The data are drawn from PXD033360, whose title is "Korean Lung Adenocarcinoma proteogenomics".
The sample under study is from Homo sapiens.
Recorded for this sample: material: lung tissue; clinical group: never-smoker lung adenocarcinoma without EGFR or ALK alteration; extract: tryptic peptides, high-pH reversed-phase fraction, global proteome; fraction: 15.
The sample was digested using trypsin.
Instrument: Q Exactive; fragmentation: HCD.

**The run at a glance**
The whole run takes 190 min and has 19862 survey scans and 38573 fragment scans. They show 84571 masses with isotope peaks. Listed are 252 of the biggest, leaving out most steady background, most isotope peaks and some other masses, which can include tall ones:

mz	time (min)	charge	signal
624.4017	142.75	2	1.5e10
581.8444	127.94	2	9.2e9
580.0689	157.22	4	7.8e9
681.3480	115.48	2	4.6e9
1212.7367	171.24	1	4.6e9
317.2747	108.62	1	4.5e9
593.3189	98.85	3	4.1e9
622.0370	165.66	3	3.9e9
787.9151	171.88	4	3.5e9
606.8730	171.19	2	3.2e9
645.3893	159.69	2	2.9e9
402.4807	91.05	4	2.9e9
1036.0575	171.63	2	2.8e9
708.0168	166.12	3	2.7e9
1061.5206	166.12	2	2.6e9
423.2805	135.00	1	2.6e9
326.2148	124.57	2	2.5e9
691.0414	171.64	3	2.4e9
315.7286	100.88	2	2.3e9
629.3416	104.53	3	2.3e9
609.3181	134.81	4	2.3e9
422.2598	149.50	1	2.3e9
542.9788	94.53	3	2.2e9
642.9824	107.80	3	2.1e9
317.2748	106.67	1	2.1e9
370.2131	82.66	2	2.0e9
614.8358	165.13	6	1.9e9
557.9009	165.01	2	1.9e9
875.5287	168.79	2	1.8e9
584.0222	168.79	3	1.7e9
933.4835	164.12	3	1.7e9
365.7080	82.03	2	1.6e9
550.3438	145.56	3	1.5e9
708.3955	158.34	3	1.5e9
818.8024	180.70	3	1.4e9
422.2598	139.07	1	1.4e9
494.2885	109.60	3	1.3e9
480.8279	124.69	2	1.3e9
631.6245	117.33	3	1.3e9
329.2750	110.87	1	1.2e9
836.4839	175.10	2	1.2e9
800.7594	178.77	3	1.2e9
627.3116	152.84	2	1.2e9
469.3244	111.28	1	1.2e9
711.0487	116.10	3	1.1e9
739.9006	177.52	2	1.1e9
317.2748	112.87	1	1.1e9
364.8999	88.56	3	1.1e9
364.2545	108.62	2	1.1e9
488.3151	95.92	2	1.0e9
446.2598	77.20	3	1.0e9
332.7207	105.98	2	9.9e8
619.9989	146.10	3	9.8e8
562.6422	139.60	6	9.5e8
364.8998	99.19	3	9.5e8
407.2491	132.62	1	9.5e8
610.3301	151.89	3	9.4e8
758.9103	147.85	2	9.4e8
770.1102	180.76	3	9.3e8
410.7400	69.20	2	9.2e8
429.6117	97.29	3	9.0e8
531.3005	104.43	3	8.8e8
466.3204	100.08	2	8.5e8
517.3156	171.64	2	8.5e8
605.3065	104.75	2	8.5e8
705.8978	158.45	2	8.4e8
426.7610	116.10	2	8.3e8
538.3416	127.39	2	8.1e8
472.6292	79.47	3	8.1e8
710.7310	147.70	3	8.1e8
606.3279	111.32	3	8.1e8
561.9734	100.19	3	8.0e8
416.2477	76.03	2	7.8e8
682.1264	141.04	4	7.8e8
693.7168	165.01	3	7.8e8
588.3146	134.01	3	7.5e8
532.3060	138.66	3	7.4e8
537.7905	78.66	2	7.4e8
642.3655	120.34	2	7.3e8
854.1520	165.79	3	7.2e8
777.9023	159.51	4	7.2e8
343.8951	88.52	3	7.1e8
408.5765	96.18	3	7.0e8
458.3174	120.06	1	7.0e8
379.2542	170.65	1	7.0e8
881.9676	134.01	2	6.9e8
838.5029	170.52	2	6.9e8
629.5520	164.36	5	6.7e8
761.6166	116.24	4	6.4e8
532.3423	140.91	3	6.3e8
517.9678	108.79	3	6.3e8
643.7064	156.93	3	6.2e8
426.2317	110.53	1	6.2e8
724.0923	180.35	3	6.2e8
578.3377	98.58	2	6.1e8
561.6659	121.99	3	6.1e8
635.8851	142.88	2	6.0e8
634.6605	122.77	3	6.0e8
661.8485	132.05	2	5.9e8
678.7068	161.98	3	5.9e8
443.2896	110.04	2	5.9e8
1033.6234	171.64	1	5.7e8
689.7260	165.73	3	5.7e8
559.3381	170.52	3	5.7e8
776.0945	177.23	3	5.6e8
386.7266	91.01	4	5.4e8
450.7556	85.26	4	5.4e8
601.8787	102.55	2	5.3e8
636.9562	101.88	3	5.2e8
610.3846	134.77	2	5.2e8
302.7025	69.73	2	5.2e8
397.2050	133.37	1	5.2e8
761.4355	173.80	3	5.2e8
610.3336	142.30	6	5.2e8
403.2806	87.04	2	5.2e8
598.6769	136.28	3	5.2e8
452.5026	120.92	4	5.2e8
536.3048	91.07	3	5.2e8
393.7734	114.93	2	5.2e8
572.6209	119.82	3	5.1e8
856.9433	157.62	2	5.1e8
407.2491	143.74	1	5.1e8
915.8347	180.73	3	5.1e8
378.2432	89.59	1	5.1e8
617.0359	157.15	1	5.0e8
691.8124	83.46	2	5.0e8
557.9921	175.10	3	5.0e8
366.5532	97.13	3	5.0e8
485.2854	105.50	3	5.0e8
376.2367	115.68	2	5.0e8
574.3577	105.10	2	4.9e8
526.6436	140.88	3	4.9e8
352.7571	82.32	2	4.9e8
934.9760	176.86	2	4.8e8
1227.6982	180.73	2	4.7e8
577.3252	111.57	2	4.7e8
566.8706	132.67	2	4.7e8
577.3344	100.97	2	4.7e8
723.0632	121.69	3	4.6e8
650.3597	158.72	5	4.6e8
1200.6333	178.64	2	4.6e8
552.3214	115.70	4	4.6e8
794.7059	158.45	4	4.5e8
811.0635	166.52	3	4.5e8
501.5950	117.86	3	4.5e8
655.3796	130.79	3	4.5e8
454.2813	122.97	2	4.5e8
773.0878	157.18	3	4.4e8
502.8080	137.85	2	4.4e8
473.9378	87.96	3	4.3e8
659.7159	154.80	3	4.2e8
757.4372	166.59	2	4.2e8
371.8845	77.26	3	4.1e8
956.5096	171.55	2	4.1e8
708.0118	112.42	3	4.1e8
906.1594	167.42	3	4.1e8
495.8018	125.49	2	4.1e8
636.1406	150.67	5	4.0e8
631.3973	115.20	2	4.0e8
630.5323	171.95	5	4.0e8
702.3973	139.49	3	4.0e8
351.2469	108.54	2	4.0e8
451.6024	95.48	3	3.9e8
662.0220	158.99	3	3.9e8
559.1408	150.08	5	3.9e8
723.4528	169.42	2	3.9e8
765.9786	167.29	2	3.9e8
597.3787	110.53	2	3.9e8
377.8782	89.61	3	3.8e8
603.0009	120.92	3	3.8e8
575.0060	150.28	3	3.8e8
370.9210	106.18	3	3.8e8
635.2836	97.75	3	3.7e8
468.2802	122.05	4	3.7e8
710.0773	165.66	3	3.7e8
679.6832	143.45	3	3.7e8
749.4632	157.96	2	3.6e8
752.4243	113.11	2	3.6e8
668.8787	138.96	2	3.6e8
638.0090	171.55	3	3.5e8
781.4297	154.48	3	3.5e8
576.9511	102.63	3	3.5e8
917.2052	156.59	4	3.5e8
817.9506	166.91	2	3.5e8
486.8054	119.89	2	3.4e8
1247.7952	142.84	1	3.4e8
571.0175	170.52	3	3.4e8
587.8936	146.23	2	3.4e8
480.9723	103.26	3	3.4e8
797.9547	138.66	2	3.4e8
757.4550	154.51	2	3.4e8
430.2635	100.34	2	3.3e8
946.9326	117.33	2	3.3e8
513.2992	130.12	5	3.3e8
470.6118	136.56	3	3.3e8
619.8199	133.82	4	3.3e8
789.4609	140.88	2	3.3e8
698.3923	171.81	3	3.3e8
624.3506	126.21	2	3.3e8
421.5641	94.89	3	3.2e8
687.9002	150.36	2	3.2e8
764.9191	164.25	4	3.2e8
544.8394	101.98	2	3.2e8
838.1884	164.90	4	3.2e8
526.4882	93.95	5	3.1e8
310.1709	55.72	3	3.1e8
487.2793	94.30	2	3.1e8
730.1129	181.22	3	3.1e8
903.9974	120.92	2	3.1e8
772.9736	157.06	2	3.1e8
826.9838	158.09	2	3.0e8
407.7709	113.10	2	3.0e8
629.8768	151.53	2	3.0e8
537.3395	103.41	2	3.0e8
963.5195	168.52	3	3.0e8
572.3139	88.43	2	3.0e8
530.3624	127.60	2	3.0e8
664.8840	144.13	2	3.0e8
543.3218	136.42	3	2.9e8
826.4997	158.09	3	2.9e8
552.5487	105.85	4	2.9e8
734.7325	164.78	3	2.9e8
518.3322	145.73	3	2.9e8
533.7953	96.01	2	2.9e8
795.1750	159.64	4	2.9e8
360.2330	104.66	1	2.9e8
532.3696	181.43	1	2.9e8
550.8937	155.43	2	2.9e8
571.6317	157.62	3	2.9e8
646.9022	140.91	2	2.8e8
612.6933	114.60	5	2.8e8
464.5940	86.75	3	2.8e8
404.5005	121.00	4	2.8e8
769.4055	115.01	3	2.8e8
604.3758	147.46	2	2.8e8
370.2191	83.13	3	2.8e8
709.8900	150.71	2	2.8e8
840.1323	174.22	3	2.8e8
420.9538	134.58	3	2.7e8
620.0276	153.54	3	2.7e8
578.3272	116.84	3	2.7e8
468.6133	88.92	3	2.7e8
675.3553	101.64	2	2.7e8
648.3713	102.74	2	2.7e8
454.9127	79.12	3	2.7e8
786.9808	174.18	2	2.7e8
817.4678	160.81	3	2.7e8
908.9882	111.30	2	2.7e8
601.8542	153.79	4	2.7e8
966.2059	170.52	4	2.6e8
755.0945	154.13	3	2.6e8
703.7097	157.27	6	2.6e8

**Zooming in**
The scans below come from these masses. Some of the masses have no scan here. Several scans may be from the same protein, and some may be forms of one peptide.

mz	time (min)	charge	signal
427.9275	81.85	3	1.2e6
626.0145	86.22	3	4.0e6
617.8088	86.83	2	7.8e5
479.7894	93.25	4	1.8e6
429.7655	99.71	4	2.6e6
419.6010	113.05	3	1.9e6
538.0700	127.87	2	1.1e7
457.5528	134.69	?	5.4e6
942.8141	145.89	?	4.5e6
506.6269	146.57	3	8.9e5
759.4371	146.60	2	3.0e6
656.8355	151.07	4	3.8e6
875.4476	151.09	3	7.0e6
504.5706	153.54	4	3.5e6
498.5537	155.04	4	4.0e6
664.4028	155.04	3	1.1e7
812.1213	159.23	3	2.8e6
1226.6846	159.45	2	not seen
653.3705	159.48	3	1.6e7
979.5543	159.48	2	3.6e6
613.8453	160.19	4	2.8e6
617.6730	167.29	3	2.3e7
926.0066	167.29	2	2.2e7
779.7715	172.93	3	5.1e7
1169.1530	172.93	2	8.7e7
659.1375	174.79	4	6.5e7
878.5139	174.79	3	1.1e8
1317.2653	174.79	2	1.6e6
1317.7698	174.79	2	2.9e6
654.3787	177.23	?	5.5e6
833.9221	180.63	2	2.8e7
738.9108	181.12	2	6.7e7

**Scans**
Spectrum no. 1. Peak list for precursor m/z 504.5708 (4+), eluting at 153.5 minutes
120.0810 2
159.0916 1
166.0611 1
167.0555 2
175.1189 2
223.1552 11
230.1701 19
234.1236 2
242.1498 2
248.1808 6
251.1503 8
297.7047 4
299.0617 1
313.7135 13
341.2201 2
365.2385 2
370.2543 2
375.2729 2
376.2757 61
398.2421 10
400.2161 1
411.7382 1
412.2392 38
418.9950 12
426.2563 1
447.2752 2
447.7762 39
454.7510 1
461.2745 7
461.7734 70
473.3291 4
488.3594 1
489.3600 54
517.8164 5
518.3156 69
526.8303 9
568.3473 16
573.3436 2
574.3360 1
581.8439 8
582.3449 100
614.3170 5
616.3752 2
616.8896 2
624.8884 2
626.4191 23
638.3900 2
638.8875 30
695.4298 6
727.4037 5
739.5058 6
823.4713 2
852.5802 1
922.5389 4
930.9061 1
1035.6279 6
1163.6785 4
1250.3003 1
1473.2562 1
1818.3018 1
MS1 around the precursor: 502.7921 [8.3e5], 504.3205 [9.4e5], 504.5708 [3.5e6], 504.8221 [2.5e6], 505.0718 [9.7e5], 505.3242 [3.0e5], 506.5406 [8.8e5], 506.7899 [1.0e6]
Shortlist: {"[TMT6plex]-K[TMT6plex]DYAVQIIHLK[TMT6plex]": "70%"}
Fragment annotation: 223.1552 int(IH-CO), 230.1701 whole tag, 242.1498 int(QI), 251.1503 int(IH), 313.7135 y3(2+), 341.2201 int(VQI), 370.2543 y4(2+), 376.2757 y1, 489.3600 y2, 518.3156 b5(2+), 573.3436 b6-H2O(2+), 582.3449 b6(2+), 626.4191 y3, 638.8875 b7(2+), 695.4298 b8(2+), 739.5058 y4, 852.5802 y5, 1035.6279 b5, 1163.6785 b6

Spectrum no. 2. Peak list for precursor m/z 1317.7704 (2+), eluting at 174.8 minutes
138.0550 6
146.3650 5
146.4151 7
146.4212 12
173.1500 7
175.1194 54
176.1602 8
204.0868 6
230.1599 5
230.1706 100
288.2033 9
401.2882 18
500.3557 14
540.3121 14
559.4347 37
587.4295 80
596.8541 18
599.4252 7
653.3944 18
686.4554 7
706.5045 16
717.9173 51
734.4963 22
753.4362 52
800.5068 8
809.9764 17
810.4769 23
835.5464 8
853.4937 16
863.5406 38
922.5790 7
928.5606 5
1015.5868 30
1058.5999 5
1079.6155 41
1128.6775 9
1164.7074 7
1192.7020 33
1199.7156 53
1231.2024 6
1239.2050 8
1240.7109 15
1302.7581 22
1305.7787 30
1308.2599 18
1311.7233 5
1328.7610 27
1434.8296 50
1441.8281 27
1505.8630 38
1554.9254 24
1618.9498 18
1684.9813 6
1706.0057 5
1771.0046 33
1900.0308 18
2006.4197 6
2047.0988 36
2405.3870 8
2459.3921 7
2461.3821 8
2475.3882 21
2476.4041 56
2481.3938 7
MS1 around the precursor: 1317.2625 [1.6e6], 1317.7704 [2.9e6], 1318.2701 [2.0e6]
Shortlist: {"[TMT6plex]-K[TMT6plex]FESEILEAISQNSVVIIR with an M+1 precursor": "99%"}
Protein: ATP-dependent RNA helicase A (DHX9, Q08211)
Fragment annotation: 175.1194 y1, 230.1706 whole tag, 288.2033 y2, 401.2882 y3, 500.3557 y4, 559.4347 a1, 587.4295 b1, 599.4252 y5, 686.4554 y6, 706.5045 a2, 734.4963 b2, 753.4362 b9(2+), 800.5068 y7, 809.9764 b10(2+), 810.4769 b10(2+) M+1, 835.5464 a3, 853.4937 b11(2+), 863.5406 b3, 928.5606 y8, 1015.5868 y9, 1058.5999 b15-H2O(2+), 1079.6155 b5, 1128.6775 y10, 1164.7074 a6, 1192.7020 b6, 1199.7156 y11, 1305.7787 b7, 1308.2599 prec-H2O(2+), 1311.7233 y12-NH3, 1328.7610 y12, 1434.8296 b8, 1441.8281 y13, 1505.8630 b9, 1554.9254 y14, 1618.9498 b10, 1771.0046 y16, 1900.0308 y17, 2047.0988 y18

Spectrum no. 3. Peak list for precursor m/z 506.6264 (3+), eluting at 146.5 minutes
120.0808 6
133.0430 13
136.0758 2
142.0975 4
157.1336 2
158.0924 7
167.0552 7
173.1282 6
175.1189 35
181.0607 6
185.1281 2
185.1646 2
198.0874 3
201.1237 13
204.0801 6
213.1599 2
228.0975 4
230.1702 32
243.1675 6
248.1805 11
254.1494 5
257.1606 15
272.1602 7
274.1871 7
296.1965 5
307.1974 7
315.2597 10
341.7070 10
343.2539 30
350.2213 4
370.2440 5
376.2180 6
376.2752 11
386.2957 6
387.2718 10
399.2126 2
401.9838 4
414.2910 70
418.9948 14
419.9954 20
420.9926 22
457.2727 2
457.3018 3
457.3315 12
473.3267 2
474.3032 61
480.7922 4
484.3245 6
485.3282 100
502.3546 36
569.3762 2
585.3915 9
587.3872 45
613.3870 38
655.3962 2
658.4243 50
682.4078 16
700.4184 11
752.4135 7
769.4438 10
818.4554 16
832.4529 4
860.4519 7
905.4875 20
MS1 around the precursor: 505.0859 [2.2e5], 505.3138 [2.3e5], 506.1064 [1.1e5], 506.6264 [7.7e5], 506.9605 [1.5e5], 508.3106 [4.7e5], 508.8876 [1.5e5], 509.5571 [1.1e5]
Shortlist: {"[TMT6plex]-LAAQSC[Carbamidomethyl]ALSLVR": "99%"}
Protein: ATP-dependent RNA helicase A (DHX9, Q08211)
Fragment annotation: 133.0430 C(cam) immonium, 157.1336 int(AL-CO), 158.0924 y1-NH3, 173.1282 int(LS-CO), 175.1189 y1, 185.1281 int(AL), 185.1646 int(LV-CO), 201.1237 int(LS), 213.1599 int(LV), 230.1702 whole tag, 254.1494 int(ALS-H2O), 257.1606 y2-NH3, 272.1602 int(ALS), 274.1871 y2, 315.2597 a1, 343.2539 b1, 370.2440 y3-NH3, 386.2957 a2, 387.2718 y3, 414.2910 b2, 457.2727 y4-NH3, 457.3315 a3, 474.3032 y4, 485.3282 b3, 569.3762 y5-H2O, 585.3915 a4, 587.3872 y5, 613.3870 b4, 658.4243 y6, 682.4078 b5-H2O, 700.4184 b5, 818.4554 y7, 832.4529 a6, 860.4519 b6, 905.4875 y8

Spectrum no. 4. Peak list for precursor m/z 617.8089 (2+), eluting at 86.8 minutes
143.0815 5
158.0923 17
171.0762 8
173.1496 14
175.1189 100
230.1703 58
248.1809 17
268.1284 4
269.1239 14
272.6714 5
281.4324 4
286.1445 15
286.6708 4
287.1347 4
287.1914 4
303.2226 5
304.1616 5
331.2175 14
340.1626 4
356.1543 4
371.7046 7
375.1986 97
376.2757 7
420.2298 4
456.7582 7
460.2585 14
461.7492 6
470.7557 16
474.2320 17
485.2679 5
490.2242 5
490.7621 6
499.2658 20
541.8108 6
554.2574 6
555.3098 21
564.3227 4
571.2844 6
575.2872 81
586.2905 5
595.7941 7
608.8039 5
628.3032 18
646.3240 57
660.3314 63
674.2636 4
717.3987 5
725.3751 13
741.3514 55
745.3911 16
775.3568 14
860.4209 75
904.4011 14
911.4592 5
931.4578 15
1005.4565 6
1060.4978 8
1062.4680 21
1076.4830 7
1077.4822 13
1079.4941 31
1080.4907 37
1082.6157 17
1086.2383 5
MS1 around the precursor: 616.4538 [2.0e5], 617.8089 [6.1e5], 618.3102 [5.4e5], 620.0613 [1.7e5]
Shortlist: {"[TMT6plex]-TEDAVDAER": "99%"}
Protein: Complement C3 (C3, P01024)
Fragment annotation: 158.0923 y1-NH3, 175.1189 y1, 230.1703 whole tag, 286.1445 y5-H2O(2+), 287.1347 y2-NH3, 303.2226 a1, 304.1616 y2, 331.2175 b1, 375.1986 y3, 460.2585 b2, 490.2242 y4, 571.2844 y5-H2O, 575.2872 b3, 608.8039 prec-H2O(2+), 646.3240 b4, 660.3314 y6, 717.3987 a5, 745.3911 b5, 775.3568 y7, 860.4209 b6, 904.4011 y8, 931.4578 b7, 1060.4978 b8

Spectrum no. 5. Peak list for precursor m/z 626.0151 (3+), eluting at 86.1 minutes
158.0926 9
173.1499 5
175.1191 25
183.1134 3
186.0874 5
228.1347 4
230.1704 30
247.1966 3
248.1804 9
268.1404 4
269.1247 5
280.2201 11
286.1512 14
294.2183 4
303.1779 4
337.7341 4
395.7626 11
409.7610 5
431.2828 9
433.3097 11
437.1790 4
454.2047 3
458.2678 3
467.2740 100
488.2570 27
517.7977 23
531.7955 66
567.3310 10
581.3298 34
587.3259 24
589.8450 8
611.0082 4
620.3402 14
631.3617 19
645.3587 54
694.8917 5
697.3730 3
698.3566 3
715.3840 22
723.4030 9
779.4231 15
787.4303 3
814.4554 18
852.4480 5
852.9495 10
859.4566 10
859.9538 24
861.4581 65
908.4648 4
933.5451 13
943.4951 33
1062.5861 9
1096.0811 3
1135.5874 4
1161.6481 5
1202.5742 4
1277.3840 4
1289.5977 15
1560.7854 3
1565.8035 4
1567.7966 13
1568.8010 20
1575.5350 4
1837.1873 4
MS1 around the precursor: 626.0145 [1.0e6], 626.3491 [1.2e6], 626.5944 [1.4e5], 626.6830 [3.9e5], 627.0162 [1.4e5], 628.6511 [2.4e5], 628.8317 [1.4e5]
Shortlist: {"[TMT6plex]-K[TMT6plex]SGSDEVQVGQQR": "99%"}
Protein: Complement C3 (C3, P01024)
Fragment annotation: 158.0926 y1-NH3, 175.1191 y1, 186.0874 int(GQ), 228.1347 int(VQ), 230.1704 whole tag, 286.1512 y2-NH3, 294.2183 b1(2+), 303.1779 y2, 337.7341 b2(2+), 409.7610 b4(2+), 458.2678 b5-H2O(2+), 467.2740 b5(2+), 488.2570 y4, 531.7955 b6(2+), 581.3298 b7(2+), 587.3259 y5, 620.3402 prec-NH3(3+), 645.3587 b8(2+), 694.8917 b9(2+), 698.3566 y6-NH3, 715.3840 y6, 723.4030 b10(2+), 787.4303 b11(2+), 814.4554 y7, 933.5451 b5, 943.4951 y8, 1062.5861 b6, 1161.6481 b7, 1202.5742 y11, 1289.5977 y12

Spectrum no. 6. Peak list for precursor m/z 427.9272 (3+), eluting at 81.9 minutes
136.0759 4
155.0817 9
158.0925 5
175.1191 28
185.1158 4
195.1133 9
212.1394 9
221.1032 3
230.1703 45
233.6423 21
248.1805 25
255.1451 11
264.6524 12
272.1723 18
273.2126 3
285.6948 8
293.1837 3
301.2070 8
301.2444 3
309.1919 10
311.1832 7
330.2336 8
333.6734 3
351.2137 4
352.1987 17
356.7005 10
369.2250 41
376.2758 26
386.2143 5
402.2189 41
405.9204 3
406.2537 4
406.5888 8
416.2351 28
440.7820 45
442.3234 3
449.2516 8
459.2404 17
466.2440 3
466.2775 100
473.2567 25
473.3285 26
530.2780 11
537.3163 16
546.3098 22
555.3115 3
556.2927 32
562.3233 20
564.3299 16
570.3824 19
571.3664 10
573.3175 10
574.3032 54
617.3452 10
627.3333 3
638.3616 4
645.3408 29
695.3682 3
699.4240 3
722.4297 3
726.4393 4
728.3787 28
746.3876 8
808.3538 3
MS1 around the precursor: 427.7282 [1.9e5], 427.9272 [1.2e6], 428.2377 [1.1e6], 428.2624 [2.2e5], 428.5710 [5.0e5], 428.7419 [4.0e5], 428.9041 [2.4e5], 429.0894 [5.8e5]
Shortlist: {"[TMT6plex]-GDGPRPPK[TMT6plex]": "99%"}
Protein: ATP-dependent RNA helicase A (DHX9, Q08211)
Fragment annotation: 230.1703 whole tag, 285.6948 y3(2+), 311.1832 int(GPR), 351.2137 int(PRP), 356.7005 b5(2+), 376.2758 y1, 402.2189 b2, 440.7820 y6(2+), 459.2404 b3, 473.3285 y2, 556.2927 b4, 570.3824 y3, 695.3682 b5-NH3

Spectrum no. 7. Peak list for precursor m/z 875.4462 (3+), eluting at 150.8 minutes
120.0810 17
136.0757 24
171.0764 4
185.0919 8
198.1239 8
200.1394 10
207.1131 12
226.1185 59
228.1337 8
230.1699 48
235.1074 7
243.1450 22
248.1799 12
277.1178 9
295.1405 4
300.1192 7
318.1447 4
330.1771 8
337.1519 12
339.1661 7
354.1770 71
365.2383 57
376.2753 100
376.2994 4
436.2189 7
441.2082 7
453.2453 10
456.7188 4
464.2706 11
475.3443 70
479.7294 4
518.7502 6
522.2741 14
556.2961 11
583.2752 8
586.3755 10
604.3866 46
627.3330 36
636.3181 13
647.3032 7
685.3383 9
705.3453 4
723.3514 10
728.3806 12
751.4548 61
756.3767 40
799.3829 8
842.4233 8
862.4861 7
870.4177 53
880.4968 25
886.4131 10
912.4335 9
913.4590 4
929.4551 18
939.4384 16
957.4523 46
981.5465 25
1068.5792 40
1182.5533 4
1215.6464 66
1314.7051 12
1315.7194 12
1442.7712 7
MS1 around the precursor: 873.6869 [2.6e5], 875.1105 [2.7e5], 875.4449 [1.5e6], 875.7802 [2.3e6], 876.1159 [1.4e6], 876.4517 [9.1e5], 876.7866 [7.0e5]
Shortlist: {"[TMT6plex]-AYYENSPQQVFSTEFEVK[TMT6plex]": "99%"}
Protein: Complement C3 (C3, P01024)
Fragment annotation: 120.0810 F immonium, 136.0757 Y immonium, 185.0919 int(SP), 198.1239 int(PQ-CO), 200.1394 int(QV-CO), 207.1131 int(FS-CO), 226.1185 int(PQ), 228.1337 int(QV), 230.1699 whole tag, 235.1074 int(FS), 277.1178 int(EF), 354.1770 int(PQQ), 376.2753 y1, 441.2082 int(SPQQ), 453.2453 int(PQQV), 464.2706 b2, 475.3443 y2, 586.3755 y3-H2O, 604.3866 y3, 627.3330 b3, 728.3806 a4, 751.4548 y4, 756.3767 b4, 842.4233 a5, 862.4861 y5-H2O, 870.4177 b5, 880.4968 y5, 929.4551 a6, 939.4384 b6-H2O, 957.4523 b6, 981.5465 y6, 1068.5792 y7, 1182.5533 b8, 1215.6464 y8, 1314.7051 y9, 1315.7194 y9 M+1, 1442.7712 y10

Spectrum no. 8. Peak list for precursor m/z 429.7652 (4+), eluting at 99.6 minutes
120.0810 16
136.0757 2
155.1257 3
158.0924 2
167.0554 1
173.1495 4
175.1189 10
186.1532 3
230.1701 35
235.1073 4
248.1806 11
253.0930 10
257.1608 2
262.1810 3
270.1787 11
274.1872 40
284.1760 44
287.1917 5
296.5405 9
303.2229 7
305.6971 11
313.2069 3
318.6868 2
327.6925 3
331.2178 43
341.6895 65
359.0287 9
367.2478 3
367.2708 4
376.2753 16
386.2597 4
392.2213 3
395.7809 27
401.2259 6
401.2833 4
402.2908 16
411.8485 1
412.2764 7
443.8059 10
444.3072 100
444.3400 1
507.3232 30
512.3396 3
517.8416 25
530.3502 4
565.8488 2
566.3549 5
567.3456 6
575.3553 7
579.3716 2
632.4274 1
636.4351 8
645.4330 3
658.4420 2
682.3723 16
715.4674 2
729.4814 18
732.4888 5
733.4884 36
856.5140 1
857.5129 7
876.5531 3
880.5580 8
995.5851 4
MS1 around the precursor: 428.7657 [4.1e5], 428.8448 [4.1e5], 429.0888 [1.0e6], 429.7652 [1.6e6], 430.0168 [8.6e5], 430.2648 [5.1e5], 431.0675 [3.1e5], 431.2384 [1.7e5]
Shortlist: {"[TMT6plex]-TVHDFPGK[TMT6plex]K[TMT6plex]": "99%"}
Protein: Complement C3 (C3, P01024)
Fragment annotation: 120.0810 F immonium, 230.1701 whole tag, 253.0930 int(HD), 284.1760 b3(2+), 296.5405 y4(3+), 303.2229 a1, 331.2178 b1, 341.6895 b4(2+), 367.2708 y2(2+), 376.2753 y1, 395.7809 y3(2+), 402.2908 a2, 412.2764 b2-H2O, 444.3072 y4(2+), 512.3396 int(PGK[TMT6plex]), 517.8416 y5(2+), 566.3549 y6-H2O(2+), 567.3456 b3, 575.3553 y6(2+), 682.3723 b4

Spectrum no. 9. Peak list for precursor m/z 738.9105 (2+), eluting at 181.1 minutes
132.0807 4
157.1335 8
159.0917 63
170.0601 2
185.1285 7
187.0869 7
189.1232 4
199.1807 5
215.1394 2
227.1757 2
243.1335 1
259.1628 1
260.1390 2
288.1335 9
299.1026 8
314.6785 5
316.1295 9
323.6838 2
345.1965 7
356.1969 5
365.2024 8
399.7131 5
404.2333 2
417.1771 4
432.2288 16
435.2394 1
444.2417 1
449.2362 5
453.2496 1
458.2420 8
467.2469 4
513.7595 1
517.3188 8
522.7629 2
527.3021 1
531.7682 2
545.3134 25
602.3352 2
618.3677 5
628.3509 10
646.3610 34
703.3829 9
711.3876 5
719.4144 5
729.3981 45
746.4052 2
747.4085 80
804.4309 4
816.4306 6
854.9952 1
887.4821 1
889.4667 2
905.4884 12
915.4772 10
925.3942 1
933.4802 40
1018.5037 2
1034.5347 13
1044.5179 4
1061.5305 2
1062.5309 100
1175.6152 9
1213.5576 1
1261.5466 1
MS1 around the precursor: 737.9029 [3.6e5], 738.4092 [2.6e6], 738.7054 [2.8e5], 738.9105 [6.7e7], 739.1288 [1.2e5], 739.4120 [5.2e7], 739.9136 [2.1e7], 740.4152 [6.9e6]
Shortlist: {"[TMT6plex]-DSITTWEILAV": "99%"}
Protein: Complement C3 (C3, P01024)
Fragment annotation: 157.1335 int(LA-CO), 159.0917 W immonium, 185.1285 int(LA), 189.1232 y2, 199.1807 int(IL-CO), 215.1394 int(IT), 227.1757 int(IL), 243.1335 int(EI), 260.1390 int(TW-CO), 288.1335 int(TW), 316.1295 int(WE), 345.1965 b1, 404.2333 a2, 417.1771 int(TWE), 432.2288 b2, 517.3188 a3, 527.3021 b3-H2O, 545.3134 b3, 618.3677 a4, 628.3509 b4-H2O, 646.3610 b4, 719.4144 a5, 729.3981 b5-H2O, 747.4085 b5, 905.4884 a6, 915.4772 b6-H2O, 933.4802 b6, 1034.5347 a7, 1044.5179 b7-H2O, 1062.5309 b7, 1175.6152 b8

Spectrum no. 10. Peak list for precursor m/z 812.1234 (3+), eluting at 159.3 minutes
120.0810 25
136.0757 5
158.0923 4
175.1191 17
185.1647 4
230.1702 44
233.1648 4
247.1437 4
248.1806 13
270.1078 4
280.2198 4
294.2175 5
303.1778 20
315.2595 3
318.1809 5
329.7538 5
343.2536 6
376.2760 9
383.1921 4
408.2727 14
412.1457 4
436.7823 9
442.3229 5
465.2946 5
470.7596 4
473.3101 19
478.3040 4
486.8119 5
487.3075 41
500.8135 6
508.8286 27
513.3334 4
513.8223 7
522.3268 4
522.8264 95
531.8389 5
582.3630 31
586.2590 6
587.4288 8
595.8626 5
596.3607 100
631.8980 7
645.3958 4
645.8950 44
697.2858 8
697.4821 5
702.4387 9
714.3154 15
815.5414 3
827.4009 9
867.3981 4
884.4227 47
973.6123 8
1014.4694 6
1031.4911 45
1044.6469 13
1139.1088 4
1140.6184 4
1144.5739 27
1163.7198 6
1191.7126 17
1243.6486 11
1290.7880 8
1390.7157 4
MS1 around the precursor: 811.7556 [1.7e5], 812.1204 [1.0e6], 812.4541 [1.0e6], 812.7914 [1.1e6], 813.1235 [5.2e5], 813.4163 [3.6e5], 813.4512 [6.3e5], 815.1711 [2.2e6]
Shortlist: {"[TMT6plex]-K[TMT6plex]VEGTAFVIFGIQD[Dehydrated]GEQR": "55%", "[TMT6plex]-K[TMT6plex]VEGTAFVIFGIQDGE[Dehydrated]QR": "35%"}
Protein: Complement C3 (C3, P01024)
Fragment annotation for the first candidate: 120.0810 F immonium, 158.0923 y1-NH3, 175.1191 y1, 230.1702 whole tag, 247.1437 int(FV), 294.2175 b1(2+), 303.1778 y2, 318.1809 int(AFV), 408.2727 b3(2+), 412.1457 int(QD[Dehydrated]GE), 436.7823 b4(2+), 478.3040 b5-H2O(2+), 487.3075 b5(2+), 513.8223 b6-H2O(2+), 522.8264 b6(2+), 586.2590 y5, 587.4288 b1, 596.3607 b7(2+), 645.8950 b8(2+), 697.2858 y6-NH3, 702.4387 b9(2+), 714.3154 y6, 815.5414 b3, 827.4009 y7, 867.3981 y8-NH3, 884.4227 y8, 973.6123 b5, 1014.4694 y9-NH3, 1031.4911 y9, 1044.6469 b6, 1144.5739 y10, 1163.7198 a7, 1191.7126 b7, 1243.6486 y11, 1290.7880 b8, 1390.7157 y12

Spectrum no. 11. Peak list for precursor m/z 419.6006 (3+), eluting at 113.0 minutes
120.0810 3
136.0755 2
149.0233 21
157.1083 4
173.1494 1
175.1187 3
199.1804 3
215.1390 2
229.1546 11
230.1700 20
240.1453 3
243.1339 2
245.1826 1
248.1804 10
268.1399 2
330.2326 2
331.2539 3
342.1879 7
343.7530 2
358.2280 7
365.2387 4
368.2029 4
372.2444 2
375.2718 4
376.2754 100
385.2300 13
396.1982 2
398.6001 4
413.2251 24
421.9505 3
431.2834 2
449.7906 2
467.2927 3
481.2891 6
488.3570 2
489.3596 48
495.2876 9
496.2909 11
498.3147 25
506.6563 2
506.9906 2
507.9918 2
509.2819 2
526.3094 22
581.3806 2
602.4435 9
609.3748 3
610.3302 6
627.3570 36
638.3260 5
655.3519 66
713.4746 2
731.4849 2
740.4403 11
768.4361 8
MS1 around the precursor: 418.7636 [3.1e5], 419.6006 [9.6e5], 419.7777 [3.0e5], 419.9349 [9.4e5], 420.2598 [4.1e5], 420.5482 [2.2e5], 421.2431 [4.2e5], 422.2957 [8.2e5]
Shortlist: {"RQGALELIK[TMT6plex]": "99%"}
Protein: Complement C3 (C3, P01024)
Fragment annotation: 215.1390 int(LE-CO), 230.1700 whole tag, 243.1339 int(LE), 245.1826 y2(2+), 268.1399 b2-NH3, 342.1879 b3, 376.2754 y1, 385.2300 a4, 396.1982 b4-NH3, 413.2251 b4, 449.7906 y6-NH3(2+), 489.3596 y2, 498.3147 a5, 509.2819 b5-NH3, 526.3094 b5, 602.4435 y3, 627.3570 a6, 638.3260 b6-NH3, 655.3519 b6, 713.4746 y4-H2O, 731.4849 y4, 740.4403 a7, 768.4361 b7

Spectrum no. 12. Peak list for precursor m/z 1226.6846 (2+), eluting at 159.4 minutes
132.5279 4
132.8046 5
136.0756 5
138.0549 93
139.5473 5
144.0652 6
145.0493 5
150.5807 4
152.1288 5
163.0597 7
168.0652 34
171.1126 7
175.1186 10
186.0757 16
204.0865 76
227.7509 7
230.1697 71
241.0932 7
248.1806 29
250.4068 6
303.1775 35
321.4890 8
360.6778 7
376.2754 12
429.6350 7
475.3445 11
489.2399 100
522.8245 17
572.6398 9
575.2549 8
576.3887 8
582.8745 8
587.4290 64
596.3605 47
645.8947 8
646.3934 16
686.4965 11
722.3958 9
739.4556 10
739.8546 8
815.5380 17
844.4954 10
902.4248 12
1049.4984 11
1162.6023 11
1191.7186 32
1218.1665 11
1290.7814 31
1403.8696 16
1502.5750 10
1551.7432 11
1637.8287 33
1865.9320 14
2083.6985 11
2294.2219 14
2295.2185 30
Shortlist: {"[TMT6plex]-K[TMT6plex]VEGTAFVIFGIQDGEQR": "99%"}
Protein: Complement C3 (C3, P01024)
Fragment annotation: 175.1186 y1, 230.1697 whole tag, 303.1775 y2, 489.2399 y4, 587.4290 b1, 686.4965 b2, 815.5380 b3, 902.4248 y8, 1049.4984 y9, 1191.7186 b7, 1218.1665 prec-NH3(2+), 1290.7814 b8, 1403.8696 b9, 1637.8287 y15, 1865.9320 y17

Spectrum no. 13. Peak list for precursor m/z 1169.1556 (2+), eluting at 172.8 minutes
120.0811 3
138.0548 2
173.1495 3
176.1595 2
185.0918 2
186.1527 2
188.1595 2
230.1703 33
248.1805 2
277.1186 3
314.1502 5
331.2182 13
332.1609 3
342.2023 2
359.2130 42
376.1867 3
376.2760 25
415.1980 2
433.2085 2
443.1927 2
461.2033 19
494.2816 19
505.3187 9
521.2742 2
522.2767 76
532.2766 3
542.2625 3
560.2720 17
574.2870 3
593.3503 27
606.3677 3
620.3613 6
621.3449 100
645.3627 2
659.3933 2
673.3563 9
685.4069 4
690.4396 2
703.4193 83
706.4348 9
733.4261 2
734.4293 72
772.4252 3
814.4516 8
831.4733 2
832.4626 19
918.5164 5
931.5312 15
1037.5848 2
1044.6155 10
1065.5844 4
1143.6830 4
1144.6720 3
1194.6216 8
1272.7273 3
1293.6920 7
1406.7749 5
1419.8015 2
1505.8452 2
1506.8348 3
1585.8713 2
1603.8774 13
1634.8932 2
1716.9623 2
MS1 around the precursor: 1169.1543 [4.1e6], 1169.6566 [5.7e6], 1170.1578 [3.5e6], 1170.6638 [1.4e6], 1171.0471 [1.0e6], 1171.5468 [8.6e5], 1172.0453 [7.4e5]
Shortlist: {"[TMT6plex]-EYVLPSFEVIVEPTEK[TMT6plex]": "99%"}
Protein: Complement C3 (C3, P01024)
Fragment annotation: 120.0811 F immonium, 185.0918 int(PS), 230.1703 whole tag, 277.1186 int(FE), 314.1502 int(PSF-H2O), 331.2182 a1, 332.1609 int(PSF), 342.2023 int(EVI), 359.2130 b1, 376.1867 int(FEV), 376.2760 y1, 461.2033 int(PSFE), 494.2816 a2, 505.3187 y2, 522.2767 b2, 560.2720 int(PSFEV), 593.3503 a3, 606.3677 y3, 621.3449 b3, 673.3563 int(PSFEVI), 685.4069 y4-H2O, 703.4193 y4, 706.4348 a4, 734.4293 b4, 814.4516 y5-H2O, 832.4626 y5, 918.5164 b6, 931.5312 y6, 1037.5848 a7, 1044.6155 y7, 1065.5844 b7, 1143.6830 y8, 1194.6216 b8, 1272.7273 y9, 1293.6920 b9, 1406.7749 b10, 1419.8015 y10, 1505.8452 b11, 1506.8348 y11, 1585.8713 y12-H2O, 1603.8774 y12, 1634.8932 b12, 1716.9623 y13

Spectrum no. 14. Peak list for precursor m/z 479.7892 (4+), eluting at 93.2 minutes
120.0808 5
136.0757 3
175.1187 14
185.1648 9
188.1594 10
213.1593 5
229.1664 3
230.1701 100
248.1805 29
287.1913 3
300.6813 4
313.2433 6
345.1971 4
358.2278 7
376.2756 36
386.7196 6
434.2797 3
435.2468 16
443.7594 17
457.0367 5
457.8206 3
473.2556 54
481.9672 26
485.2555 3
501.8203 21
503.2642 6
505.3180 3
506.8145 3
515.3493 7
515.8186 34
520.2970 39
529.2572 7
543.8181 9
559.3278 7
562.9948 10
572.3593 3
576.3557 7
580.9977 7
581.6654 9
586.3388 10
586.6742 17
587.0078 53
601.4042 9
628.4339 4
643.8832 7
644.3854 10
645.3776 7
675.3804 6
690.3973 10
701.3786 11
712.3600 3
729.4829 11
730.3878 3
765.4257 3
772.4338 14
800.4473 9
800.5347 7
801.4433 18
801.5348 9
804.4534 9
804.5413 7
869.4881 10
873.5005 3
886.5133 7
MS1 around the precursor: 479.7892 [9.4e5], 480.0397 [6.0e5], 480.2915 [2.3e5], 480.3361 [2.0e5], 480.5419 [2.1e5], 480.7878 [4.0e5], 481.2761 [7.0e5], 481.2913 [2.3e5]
Shortlist: {"[TMT6plex]-GADLSK[TMT6plex]PPC[Carbamidomethyl]RK[TMT6plex]": "99%"}
Protein: Arginyl-tRNA--protein transferase 1 (ATE1, O95260)
Fragment annotation: 230.1701 whole tag, 287.1913 b1, 358.2278 b2, 376.2756 y1, 386.7196 y4-NH3(2+), 435.2468 y5-NH3(2+), 443.7594 y5(2+), 473.2556 b3, 481.9672 y8(3+), 506.8145 b6-H2O(2+), 515.3493 y2-NH3, 515.8186 b6(2+), 586.3388 b4, 675.3804 y3-NH3, 772.4338 y4-NH3, 869.4881 y5-NH3, 886.5133 y5

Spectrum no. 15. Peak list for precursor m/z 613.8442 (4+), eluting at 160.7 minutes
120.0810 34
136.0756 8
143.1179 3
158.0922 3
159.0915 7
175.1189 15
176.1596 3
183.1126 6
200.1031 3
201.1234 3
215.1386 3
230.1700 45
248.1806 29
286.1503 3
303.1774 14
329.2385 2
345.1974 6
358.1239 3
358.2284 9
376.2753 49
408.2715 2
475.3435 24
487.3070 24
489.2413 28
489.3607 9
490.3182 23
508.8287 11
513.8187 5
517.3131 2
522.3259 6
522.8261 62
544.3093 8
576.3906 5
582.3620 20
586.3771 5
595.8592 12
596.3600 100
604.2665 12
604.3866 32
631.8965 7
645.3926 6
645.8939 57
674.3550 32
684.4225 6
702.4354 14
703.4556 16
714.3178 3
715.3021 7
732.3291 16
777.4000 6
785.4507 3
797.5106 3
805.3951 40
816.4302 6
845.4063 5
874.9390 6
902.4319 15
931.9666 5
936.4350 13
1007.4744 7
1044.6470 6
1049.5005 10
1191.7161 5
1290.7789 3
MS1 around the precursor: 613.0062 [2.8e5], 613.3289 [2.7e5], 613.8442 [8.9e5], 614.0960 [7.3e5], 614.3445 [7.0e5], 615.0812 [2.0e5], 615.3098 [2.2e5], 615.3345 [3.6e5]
Same neutral mass as scan 12, in a different charge state. The peaks in common include scan 12's b7, b8, y1, y2, y4, y8 and y9.
Shortlist: {"[TMT6plex]-K[TMT6plex]VEGTAFVIFGIQDGEQR": "99%"}
Protein: Complement C3 (C3, P01024)
Fragment annotation: 120.0810 F immonium, 158.0922 y1-NH3, 175.1189 y1, 230.1700 whole tag, 286.1503 y2-NH3, 303.1774 y2, 408.2715 b3(2+), 487.3070 b5(2+), 489.2413 y4, 513.8187 b6-H2O(2+), 522.8261 b6(2+), 596.3600 b7(2+), 604.2665 y5, 645.8939 b8(2+), 702.4354 b9(2+), 714.3178 y6-H2O, 715.3021 y6-NH3, 732.3291 y6, 845.4063 y7, 874.9390 y16-H2O(2+), 902.4319 y8, 1044.6470 b6, 1049.5005 y9, 1191.7161 b7, 1290.7789 b8
Looks chimeric with: [TMT6plex]-DVTEMMAQVEVK[TMT6plex] (3+), giving 376.2753 y1, 475.3435 y2, 604.3866 y3, 674.3550 b4, 703.4556 y4, 805.3951 b5, 936.4350 b6, 1007.4744 b7

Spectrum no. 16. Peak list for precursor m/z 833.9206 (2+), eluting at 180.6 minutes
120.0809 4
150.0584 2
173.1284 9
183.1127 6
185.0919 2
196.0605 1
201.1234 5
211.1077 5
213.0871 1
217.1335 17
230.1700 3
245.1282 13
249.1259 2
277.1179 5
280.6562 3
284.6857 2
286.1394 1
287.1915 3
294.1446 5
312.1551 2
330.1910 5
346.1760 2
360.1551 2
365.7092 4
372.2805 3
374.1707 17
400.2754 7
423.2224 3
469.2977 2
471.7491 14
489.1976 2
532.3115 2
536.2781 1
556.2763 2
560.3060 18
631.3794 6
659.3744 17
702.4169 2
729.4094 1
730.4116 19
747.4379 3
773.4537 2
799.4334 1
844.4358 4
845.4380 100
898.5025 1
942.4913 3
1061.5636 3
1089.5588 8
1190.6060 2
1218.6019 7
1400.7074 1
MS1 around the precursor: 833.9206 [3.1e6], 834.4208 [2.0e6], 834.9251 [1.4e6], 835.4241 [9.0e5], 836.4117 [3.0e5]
Shortlist: {"[TMT6plex]-GIC[Carbamidomethyl]VADPFEVTVM": "99%"}
Protein: Complement C3 (C3, P01024)
Fragment annotation: 120.0809 F immonium, 150.0584 y1, 173.1284 int(VT-CO), 183.1127 int(VT-H2O), 185.0919 int(DP-CO), 201.1234 int(VT), 213.0871 int(DP), 217.1335 int(PF-CO), 230.1700 whole tag, 245.1282 int(PF), 249.1259 y2, 277.1179 int(FE), 286.1394 int(VAD), 287.1915 b1, 360.1551 int(DPF), 372.2805 a2, 374.1707 int(PFE), 400.2754 b2, 489.1976 int(DPFE), 532.3115 a3, 560.3060 b3, 631.3794 a4, 659.3744 b4, 702.4169 a5, 730.4116 b5, 845.4380 b6, 942.4913 b7, 1061.5636 a8, 1089.5588 b8, 1190.6060 a9, 1218.6019 b9, 1400.7074 b11-H2O

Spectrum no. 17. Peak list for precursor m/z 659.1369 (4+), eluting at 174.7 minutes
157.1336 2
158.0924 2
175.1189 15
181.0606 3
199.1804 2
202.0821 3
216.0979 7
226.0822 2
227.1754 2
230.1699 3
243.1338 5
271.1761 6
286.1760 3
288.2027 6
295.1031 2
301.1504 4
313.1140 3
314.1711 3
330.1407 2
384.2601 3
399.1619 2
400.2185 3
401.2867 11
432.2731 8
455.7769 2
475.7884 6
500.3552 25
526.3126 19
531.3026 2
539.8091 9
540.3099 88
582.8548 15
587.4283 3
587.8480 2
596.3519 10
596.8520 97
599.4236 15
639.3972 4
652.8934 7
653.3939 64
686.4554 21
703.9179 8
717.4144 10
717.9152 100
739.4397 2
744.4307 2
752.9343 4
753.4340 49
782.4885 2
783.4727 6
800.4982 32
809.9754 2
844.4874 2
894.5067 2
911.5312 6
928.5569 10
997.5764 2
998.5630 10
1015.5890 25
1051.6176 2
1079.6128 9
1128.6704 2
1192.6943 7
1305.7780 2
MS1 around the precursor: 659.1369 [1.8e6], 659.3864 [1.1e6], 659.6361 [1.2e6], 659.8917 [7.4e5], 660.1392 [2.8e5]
Shortlist: {"[TMT6plex]-K[TMT6plex]FESEILEAISQNSVVIIR": "99%"}
Protein: ATP-dependent RNA helicase A (DHX9, Q08211)
Fragment annotation: 158.0924 y1-NH3, 175.1189 y1, 199.1804 int(IL-CO), 202.0821 int(NS), 216.0979 int(SQ), 227.1754 int(IL), 230.1699 whole tag, 243.1338 int(EI), 271.1761 y2-NH3, 286.1760 int(SVV), 288.2027 y2, 301.1504 int(NSV), 314.1711 int(LEA), 330.1407 int(SQN), 384.2601 y3-NH3, 400.2185 int(AISQ), 401.2867 y3, 432.2731 b3(2+), 455.7769 y8-H2O(2+), 475.7884 b4(2+), 500.3552 y4, 531.3026 b5-H2O(2+), 540.3099 b5(2+), 587.4283 b1, 587.8480 b6-H2O(2+), 596.8520 b6(2+), 599.4236 y5, 653.3939 b7(2+), 686.4554 y6, 717.9152 b8(2+), 744.4307 b9-H2O(2+), 753.4340 b9(2+), 782.4885 y7-H2O, 783.4727 y7-NH3, 800.4982 y7, 809.9754 b10(2+), 844.4874 b11-H2O(2+), 911.5312 y8-NH3, 928.5569 y8, 997.5764 y9-H2O, 998.5630 y9-NH3, 1015.5890 y9, 1051.6176 a5, 1079.6128 b5, 1128.6704 y10, 1192.6943 b6, 1305.7780 b7

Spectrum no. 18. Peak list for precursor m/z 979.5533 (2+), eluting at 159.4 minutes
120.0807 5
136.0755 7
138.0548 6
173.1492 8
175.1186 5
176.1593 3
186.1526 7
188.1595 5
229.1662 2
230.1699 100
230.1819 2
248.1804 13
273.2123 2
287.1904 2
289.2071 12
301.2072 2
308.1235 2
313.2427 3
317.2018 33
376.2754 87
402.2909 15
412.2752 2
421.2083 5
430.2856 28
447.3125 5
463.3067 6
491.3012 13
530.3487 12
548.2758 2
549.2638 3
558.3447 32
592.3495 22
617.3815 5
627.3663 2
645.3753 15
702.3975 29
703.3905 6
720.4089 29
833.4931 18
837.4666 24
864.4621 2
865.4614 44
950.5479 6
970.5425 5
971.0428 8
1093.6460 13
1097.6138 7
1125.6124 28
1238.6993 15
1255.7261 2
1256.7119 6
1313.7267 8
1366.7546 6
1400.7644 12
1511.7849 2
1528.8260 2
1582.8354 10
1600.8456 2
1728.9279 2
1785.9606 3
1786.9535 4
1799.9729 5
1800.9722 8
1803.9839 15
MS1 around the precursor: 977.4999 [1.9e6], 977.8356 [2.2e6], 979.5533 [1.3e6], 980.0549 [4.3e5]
Shortlist: {"[TMT6plex]-SLQSGYLFIQTDK[TMT6plex]": "99%"}
Protein: Complement C3 (C3, P01024)
Fragment annotation: 120.0807 F immonium, 136.0755 Y immonium, 230.1699 whole tag, 289.2071 a1, 308.1235 int(SGY), 317.2018 b1, 376.2754 y1, 402.2909 a2, 412.2752 b2-H2O, 421.2083 int(SGYL), 430.2856 b2, 491.3012 y2, 530.3487 a3, 558.3447 b3, 592.3495 y3, 617.3815 a4, 627.3663 b4-H2O, 645.3753 b4, 702.3975 b5, 720.4089 y4, 833.4931 y5, 837.4666 a6, 865.4614 b6, 970.5425 prec-H2O(2+), 971.0428 prec-NH3(2+), 1093.6460 y7, 1097.6138 a8, 1125.6124 b8, 1238.6993 b9, 1256.7119 y8, 1313.7267 y9, 1366.7546 b10, 1400.7644 y10, 1511.7849 y11-NH3, 1528.8260 y11, 1582.8354 b12

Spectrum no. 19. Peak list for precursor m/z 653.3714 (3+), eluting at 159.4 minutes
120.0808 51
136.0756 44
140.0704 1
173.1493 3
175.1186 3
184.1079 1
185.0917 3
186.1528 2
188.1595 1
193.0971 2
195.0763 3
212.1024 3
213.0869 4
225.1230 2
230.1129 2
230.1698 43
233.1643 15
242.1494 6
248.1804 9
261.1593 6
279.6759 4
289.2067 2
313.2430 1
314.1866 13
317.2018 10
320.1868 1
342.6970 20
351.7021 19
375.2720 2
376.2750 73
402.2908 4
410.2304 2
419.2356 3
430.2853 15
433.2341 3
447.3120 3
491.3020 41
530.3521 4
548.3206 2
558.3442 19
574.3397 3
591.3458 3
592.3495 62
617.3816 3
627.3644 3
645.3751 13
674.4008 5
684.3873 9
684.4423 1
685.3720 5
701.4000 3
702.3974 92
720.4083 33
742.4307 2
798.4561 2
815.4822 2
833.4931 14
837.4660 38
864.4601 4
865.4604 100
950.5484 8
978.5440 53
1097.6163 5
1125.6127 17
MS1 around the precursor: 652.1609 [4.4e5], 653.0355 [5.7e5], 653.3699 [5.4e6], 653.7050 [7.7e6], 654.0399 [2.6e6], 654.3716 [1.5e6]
The same neutral mass as scan 18, at another charge and at about the same time. The peaks in common include scan 18's b5, b6, b8, y1, y2, y3, y4 and y5.
Shortlist: {"[TMT6plex]-SLQSGYLFIQTDK[TMT6plex]": "99%"}
Protein: Complement C3 (C3, P01024)
Fragment annotation: 120.0808 F immonium, 136.0756 Y immonium, 212.1024 int(QT-H2O), 230.1129 int(QT), 230.1698 whole tag, 233.1643 int(LF-CO), 242.1494 int(LQ), 261.1593 int(LF), 289.2067 a1, 317.2018 b1, 351.7021 y4-H2O(2+), 376.2750 y1, 402.2908 a2, 430.2853 b2, 491.3020 y2, 530.3521 a3, 558.3442 b3, 574.3397 y3-H2O, 592.3495 y3, 617.3816 a4, 627.3644 b4-H2O, 645.3751 b4, 674.4008 a5, 684.3873 b5-H2O, 685.3720 b5-NH3, 702.3974 b5, 720.4083 y4, 815.4822 y5-H2O, 833.4931 y5, 837.4660 a6, 865.4604 b6, 950.5484 a7, 978.5440 b7, 1097.6163 a8, 1125.6127 b8

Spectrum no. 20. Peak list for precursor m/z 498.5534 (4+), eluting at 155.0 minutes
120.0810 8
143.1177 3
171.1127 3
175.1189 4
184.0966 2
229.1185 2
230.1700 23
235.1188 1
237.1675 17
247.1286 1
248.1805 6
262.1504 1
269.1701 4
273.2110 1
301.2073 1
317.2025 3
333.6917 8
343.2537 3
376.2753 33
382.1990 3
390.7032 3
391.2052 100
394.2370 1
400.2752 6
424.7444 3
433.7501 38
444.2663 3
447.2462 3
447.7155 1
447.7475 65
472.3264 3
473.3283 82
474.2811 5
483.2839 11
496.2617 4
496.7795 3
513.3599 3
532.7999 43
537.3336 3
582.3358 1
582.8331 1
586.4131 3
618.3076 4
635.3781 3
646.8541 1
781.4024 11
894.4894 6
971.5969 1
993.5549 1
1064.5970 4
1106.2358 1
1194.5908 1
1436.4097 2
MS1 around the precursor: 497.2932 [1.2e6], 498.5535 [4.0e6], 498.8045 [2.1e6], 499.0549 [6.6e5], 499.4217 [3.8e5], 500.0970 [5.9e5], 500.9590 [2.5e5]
Shortlist: {"[TMT6plex]-AVHEDIVAVELLPK[TMT6plex]": "99%"}
Protein: Exosome complex exonuclease RRP44 (DIS3, Q9Y2L1)
Fragment annotation: 143.1177 int(VA-CO), 171.1127 int(VA), 229.1185 int(DI), 230.1700 whole tag, 237.1675 y2(2+), 269.1701 b3(2+), 273.2110 a1, 301.2073 b1, 333.6917 b4(2+), 376.2753 y1, 382.1990 b5-H2O(2+), 391.2052 b5(2+), 400.2752 b2, 447.7475 b6(2+), 473.3283 y2, 532.7999 b8(2+), 537.3336 b3, 582.3358 b9(2+), 582.8331 b9(2+) M+1, 586.4131 y3, 646.8541 b10(2+), 781.4024 b5, 894.4894 b6, 993.5549 b7, 1064.5970 b8

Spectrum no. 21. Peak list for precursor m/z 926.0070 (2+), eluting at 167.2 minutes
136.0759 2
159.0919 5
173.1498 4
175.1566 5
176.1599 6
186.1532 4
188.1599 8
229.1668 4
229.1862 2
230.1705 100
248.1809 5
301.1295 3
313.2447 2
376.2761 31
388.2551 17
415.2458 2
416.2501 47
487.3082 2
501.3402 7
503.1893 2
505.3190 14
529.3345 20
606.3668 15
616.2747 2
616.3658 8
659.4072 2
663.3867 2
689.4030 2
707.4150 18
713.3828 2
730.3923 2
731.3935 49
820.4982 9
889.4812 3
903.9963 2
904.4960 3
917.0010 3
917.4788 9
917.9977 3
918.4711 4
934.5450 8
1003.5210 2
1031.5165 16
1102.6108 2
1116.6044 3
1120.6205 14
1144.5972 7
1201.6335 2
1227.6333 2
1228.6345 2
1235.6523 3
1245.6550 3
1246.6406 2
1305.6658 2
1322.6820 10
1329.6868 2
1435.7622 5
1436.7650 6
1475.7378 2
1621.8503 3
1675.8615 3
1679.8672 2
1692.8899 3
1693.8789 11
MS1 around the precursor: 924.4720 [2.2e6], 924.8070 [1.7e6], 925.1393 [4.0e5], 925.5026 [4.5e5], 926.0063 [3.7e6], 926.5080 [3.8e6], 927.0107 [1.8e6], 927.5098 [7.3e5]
Shortlist: {"[TMT6plex]-WISDWNLTTEK[TMT6plex]": "99%"}
Protein: Eukaryotic translation initiation factor 3 subunit M (EIF3M, Q7L2H7)
Fragment annotation: 159.0919 W immonium, 230.1705 whole tag, 301.1295 int(WN), 376.2761 y1, 388.2551 a1, 416.2501 b1, 487.3082 y2-H2O, 501.3402 a2, 503.1893 int(SDWN), 505.3190 y2, 529.3345 b2, 606.3668 y3, 616.3658 b3, 689.4030 y4-H2O, 707.4150 y4, 713.3828 b4-H2O, 731.3935 b4, 820.4982 y5, 889.4812 a5, 917.0010 prec-H2O(2+), 917.4788 b5, 934.5450 y6, 1003.5210 a6, 1031.5165 b6, 1102.6108 y7-H2O, 1116.6044 a7, 1120.6205 y7, 1144.5972 b7, 1227.6333 b8-H2O, 1228.6345 b8-H2O M+1, 1235.6523 y8, 1245.6550 b8, 1305.6658 y9-NH3, 1322.6820 y9, 1435.7622 y10, 1436.7650 y10 M+1, 1475.7378 b10

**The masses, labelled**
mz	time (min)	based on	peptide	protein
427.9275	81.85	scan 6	[TMT6plex]-GDGPRPPK[TMT6plex]	DHX9
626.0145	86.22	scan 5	[TMT6plex]-K[TMT6plex]SGSDEVQVGQQR	C3
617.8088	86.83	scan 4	[TMT6plex]-TEDAVDAER	C3
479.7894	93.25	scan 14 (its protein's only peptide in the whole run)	[TMT6plex]-GADLSK[TMT6plex]PPC[Carbamidomethyl]RK[TMT6plex]	ATE1 (rests on one peptide)
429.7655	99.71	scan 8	[TMT6plex]-TVHDFPGK[TMT6plex]K[TMT6plex]	C3
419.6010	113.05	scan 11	RQGALELIK[TMT6plex]	C3
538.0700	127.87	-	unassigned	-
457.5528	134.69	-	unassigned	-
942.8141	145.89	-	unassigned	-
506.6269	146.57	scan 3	[TMT6plex]-LAAQSC[Carbamidomethyl]ALSLVR	DHX9
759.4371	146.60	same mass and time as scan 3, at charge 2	[TMT6plex]-LAAQSC[Carbamidomethyl]ALSLVR	DHX9
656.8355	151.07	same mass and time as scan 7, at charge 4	[TMT6plex]-AYYENSPQQVFSTEFEVK[TMT6plex]	C3
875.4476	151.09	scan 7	[TMT6plex]-AYYENSPQQVFSTEFEVK[TMT6plex]	C3
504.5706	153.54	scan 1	[TMT6plex]-K[TMT6plex]DYAVQIIHLK[TMT6plex] (uncertain)	-
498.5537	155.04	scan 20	[TMT6plex]-AVHEDIVAVELLPK[TMT6plex]	DIS3
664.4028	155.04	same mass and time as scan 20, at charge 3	[TMT6plex]-AVHEDIVAVELLPK[TMT6plex]	DIS3
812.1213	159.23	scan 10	[TMT6plex]-K[TMT6plex]VEGTAFVIFGIQD[Dehydrated]GEQR (site uncertain)	C3
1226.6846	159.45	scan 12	[TMT6plex]-K[TMT6plex]VEGTAFVIFGIQDGEQR	C3
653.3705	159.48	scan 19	[TMT6plex]-SLQSGYLFIQTDK[TMT6plex]	C3
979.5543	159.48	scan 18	[TMT6plex]-SLQSGYLFIQTDK[TMT6plex]	C3
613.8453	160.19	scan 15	[TMT6plex]-K[TMT6plex]VEGTAFVIFGIQDGEQR	C3
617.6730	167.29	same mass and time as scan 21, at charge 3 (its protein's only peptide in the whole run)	[TMT6plex]-WISDWNLTTEK[TMT6plex]	EIF3M (rests on one peptide)
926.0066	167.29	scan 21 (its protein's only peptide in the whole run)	[TMT6plex]-WISDWNLTTEK[TMT6plex]	EIF3M (rests on one peptide)
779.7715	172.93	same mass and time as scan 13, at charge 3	[TMT6plex]-EYVLPSFEVIVEPTEK[TMT6plex]	C3
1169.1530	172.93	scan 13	[TMT6plex]-EYVLPSFEVIVEPTEK[TMT6plex]	C3
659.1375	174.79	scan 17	[TMT6plex]-K[TMT6plex]FESEILEAISQNSVVIIR	DHX9
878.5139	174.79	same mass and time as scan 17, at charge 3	[TMT6plex]-K[TMT6plex]FESEILEAISQNSVVIIR	DHX9
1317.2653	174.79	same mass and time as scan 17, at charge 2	[TMT6plex]-K[TMT6plex]FESEILEAISQNSVVIIR	DHX9
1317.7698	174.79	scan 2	[TMT6plex]-K[TMT6plex]FESEILEAISQNSVVIIR with an M+1 precursor	DHX9
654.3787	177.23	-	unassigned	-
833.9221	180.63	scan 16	[TMT6plex]-GIC[Carbamidomethyl]VADPFEVTVM	C3
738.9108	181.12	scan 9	[TMT6plex]-DSITTWEILAV	C3

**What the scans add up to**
- Scans 2, 3, 6 and 17: 3 peptides of ATP-dependent RNA helicase A (DHX9, Q08211). These scans cover residues 237-248, 392-410 and 1156-1163 of its 1270 residues.
- Scans 4, 5, 7, 8, 9, 10, 11, 12, 13, 15, 16, 18 and 19: 10 peptides of Complement C3 (C3, P01024). These scans cover residues 58-66, 124-136, 208-241, 264-281, 797-807, 814-826, 991-999, 1042-1050 and 1570-1582 of its 1663 residues.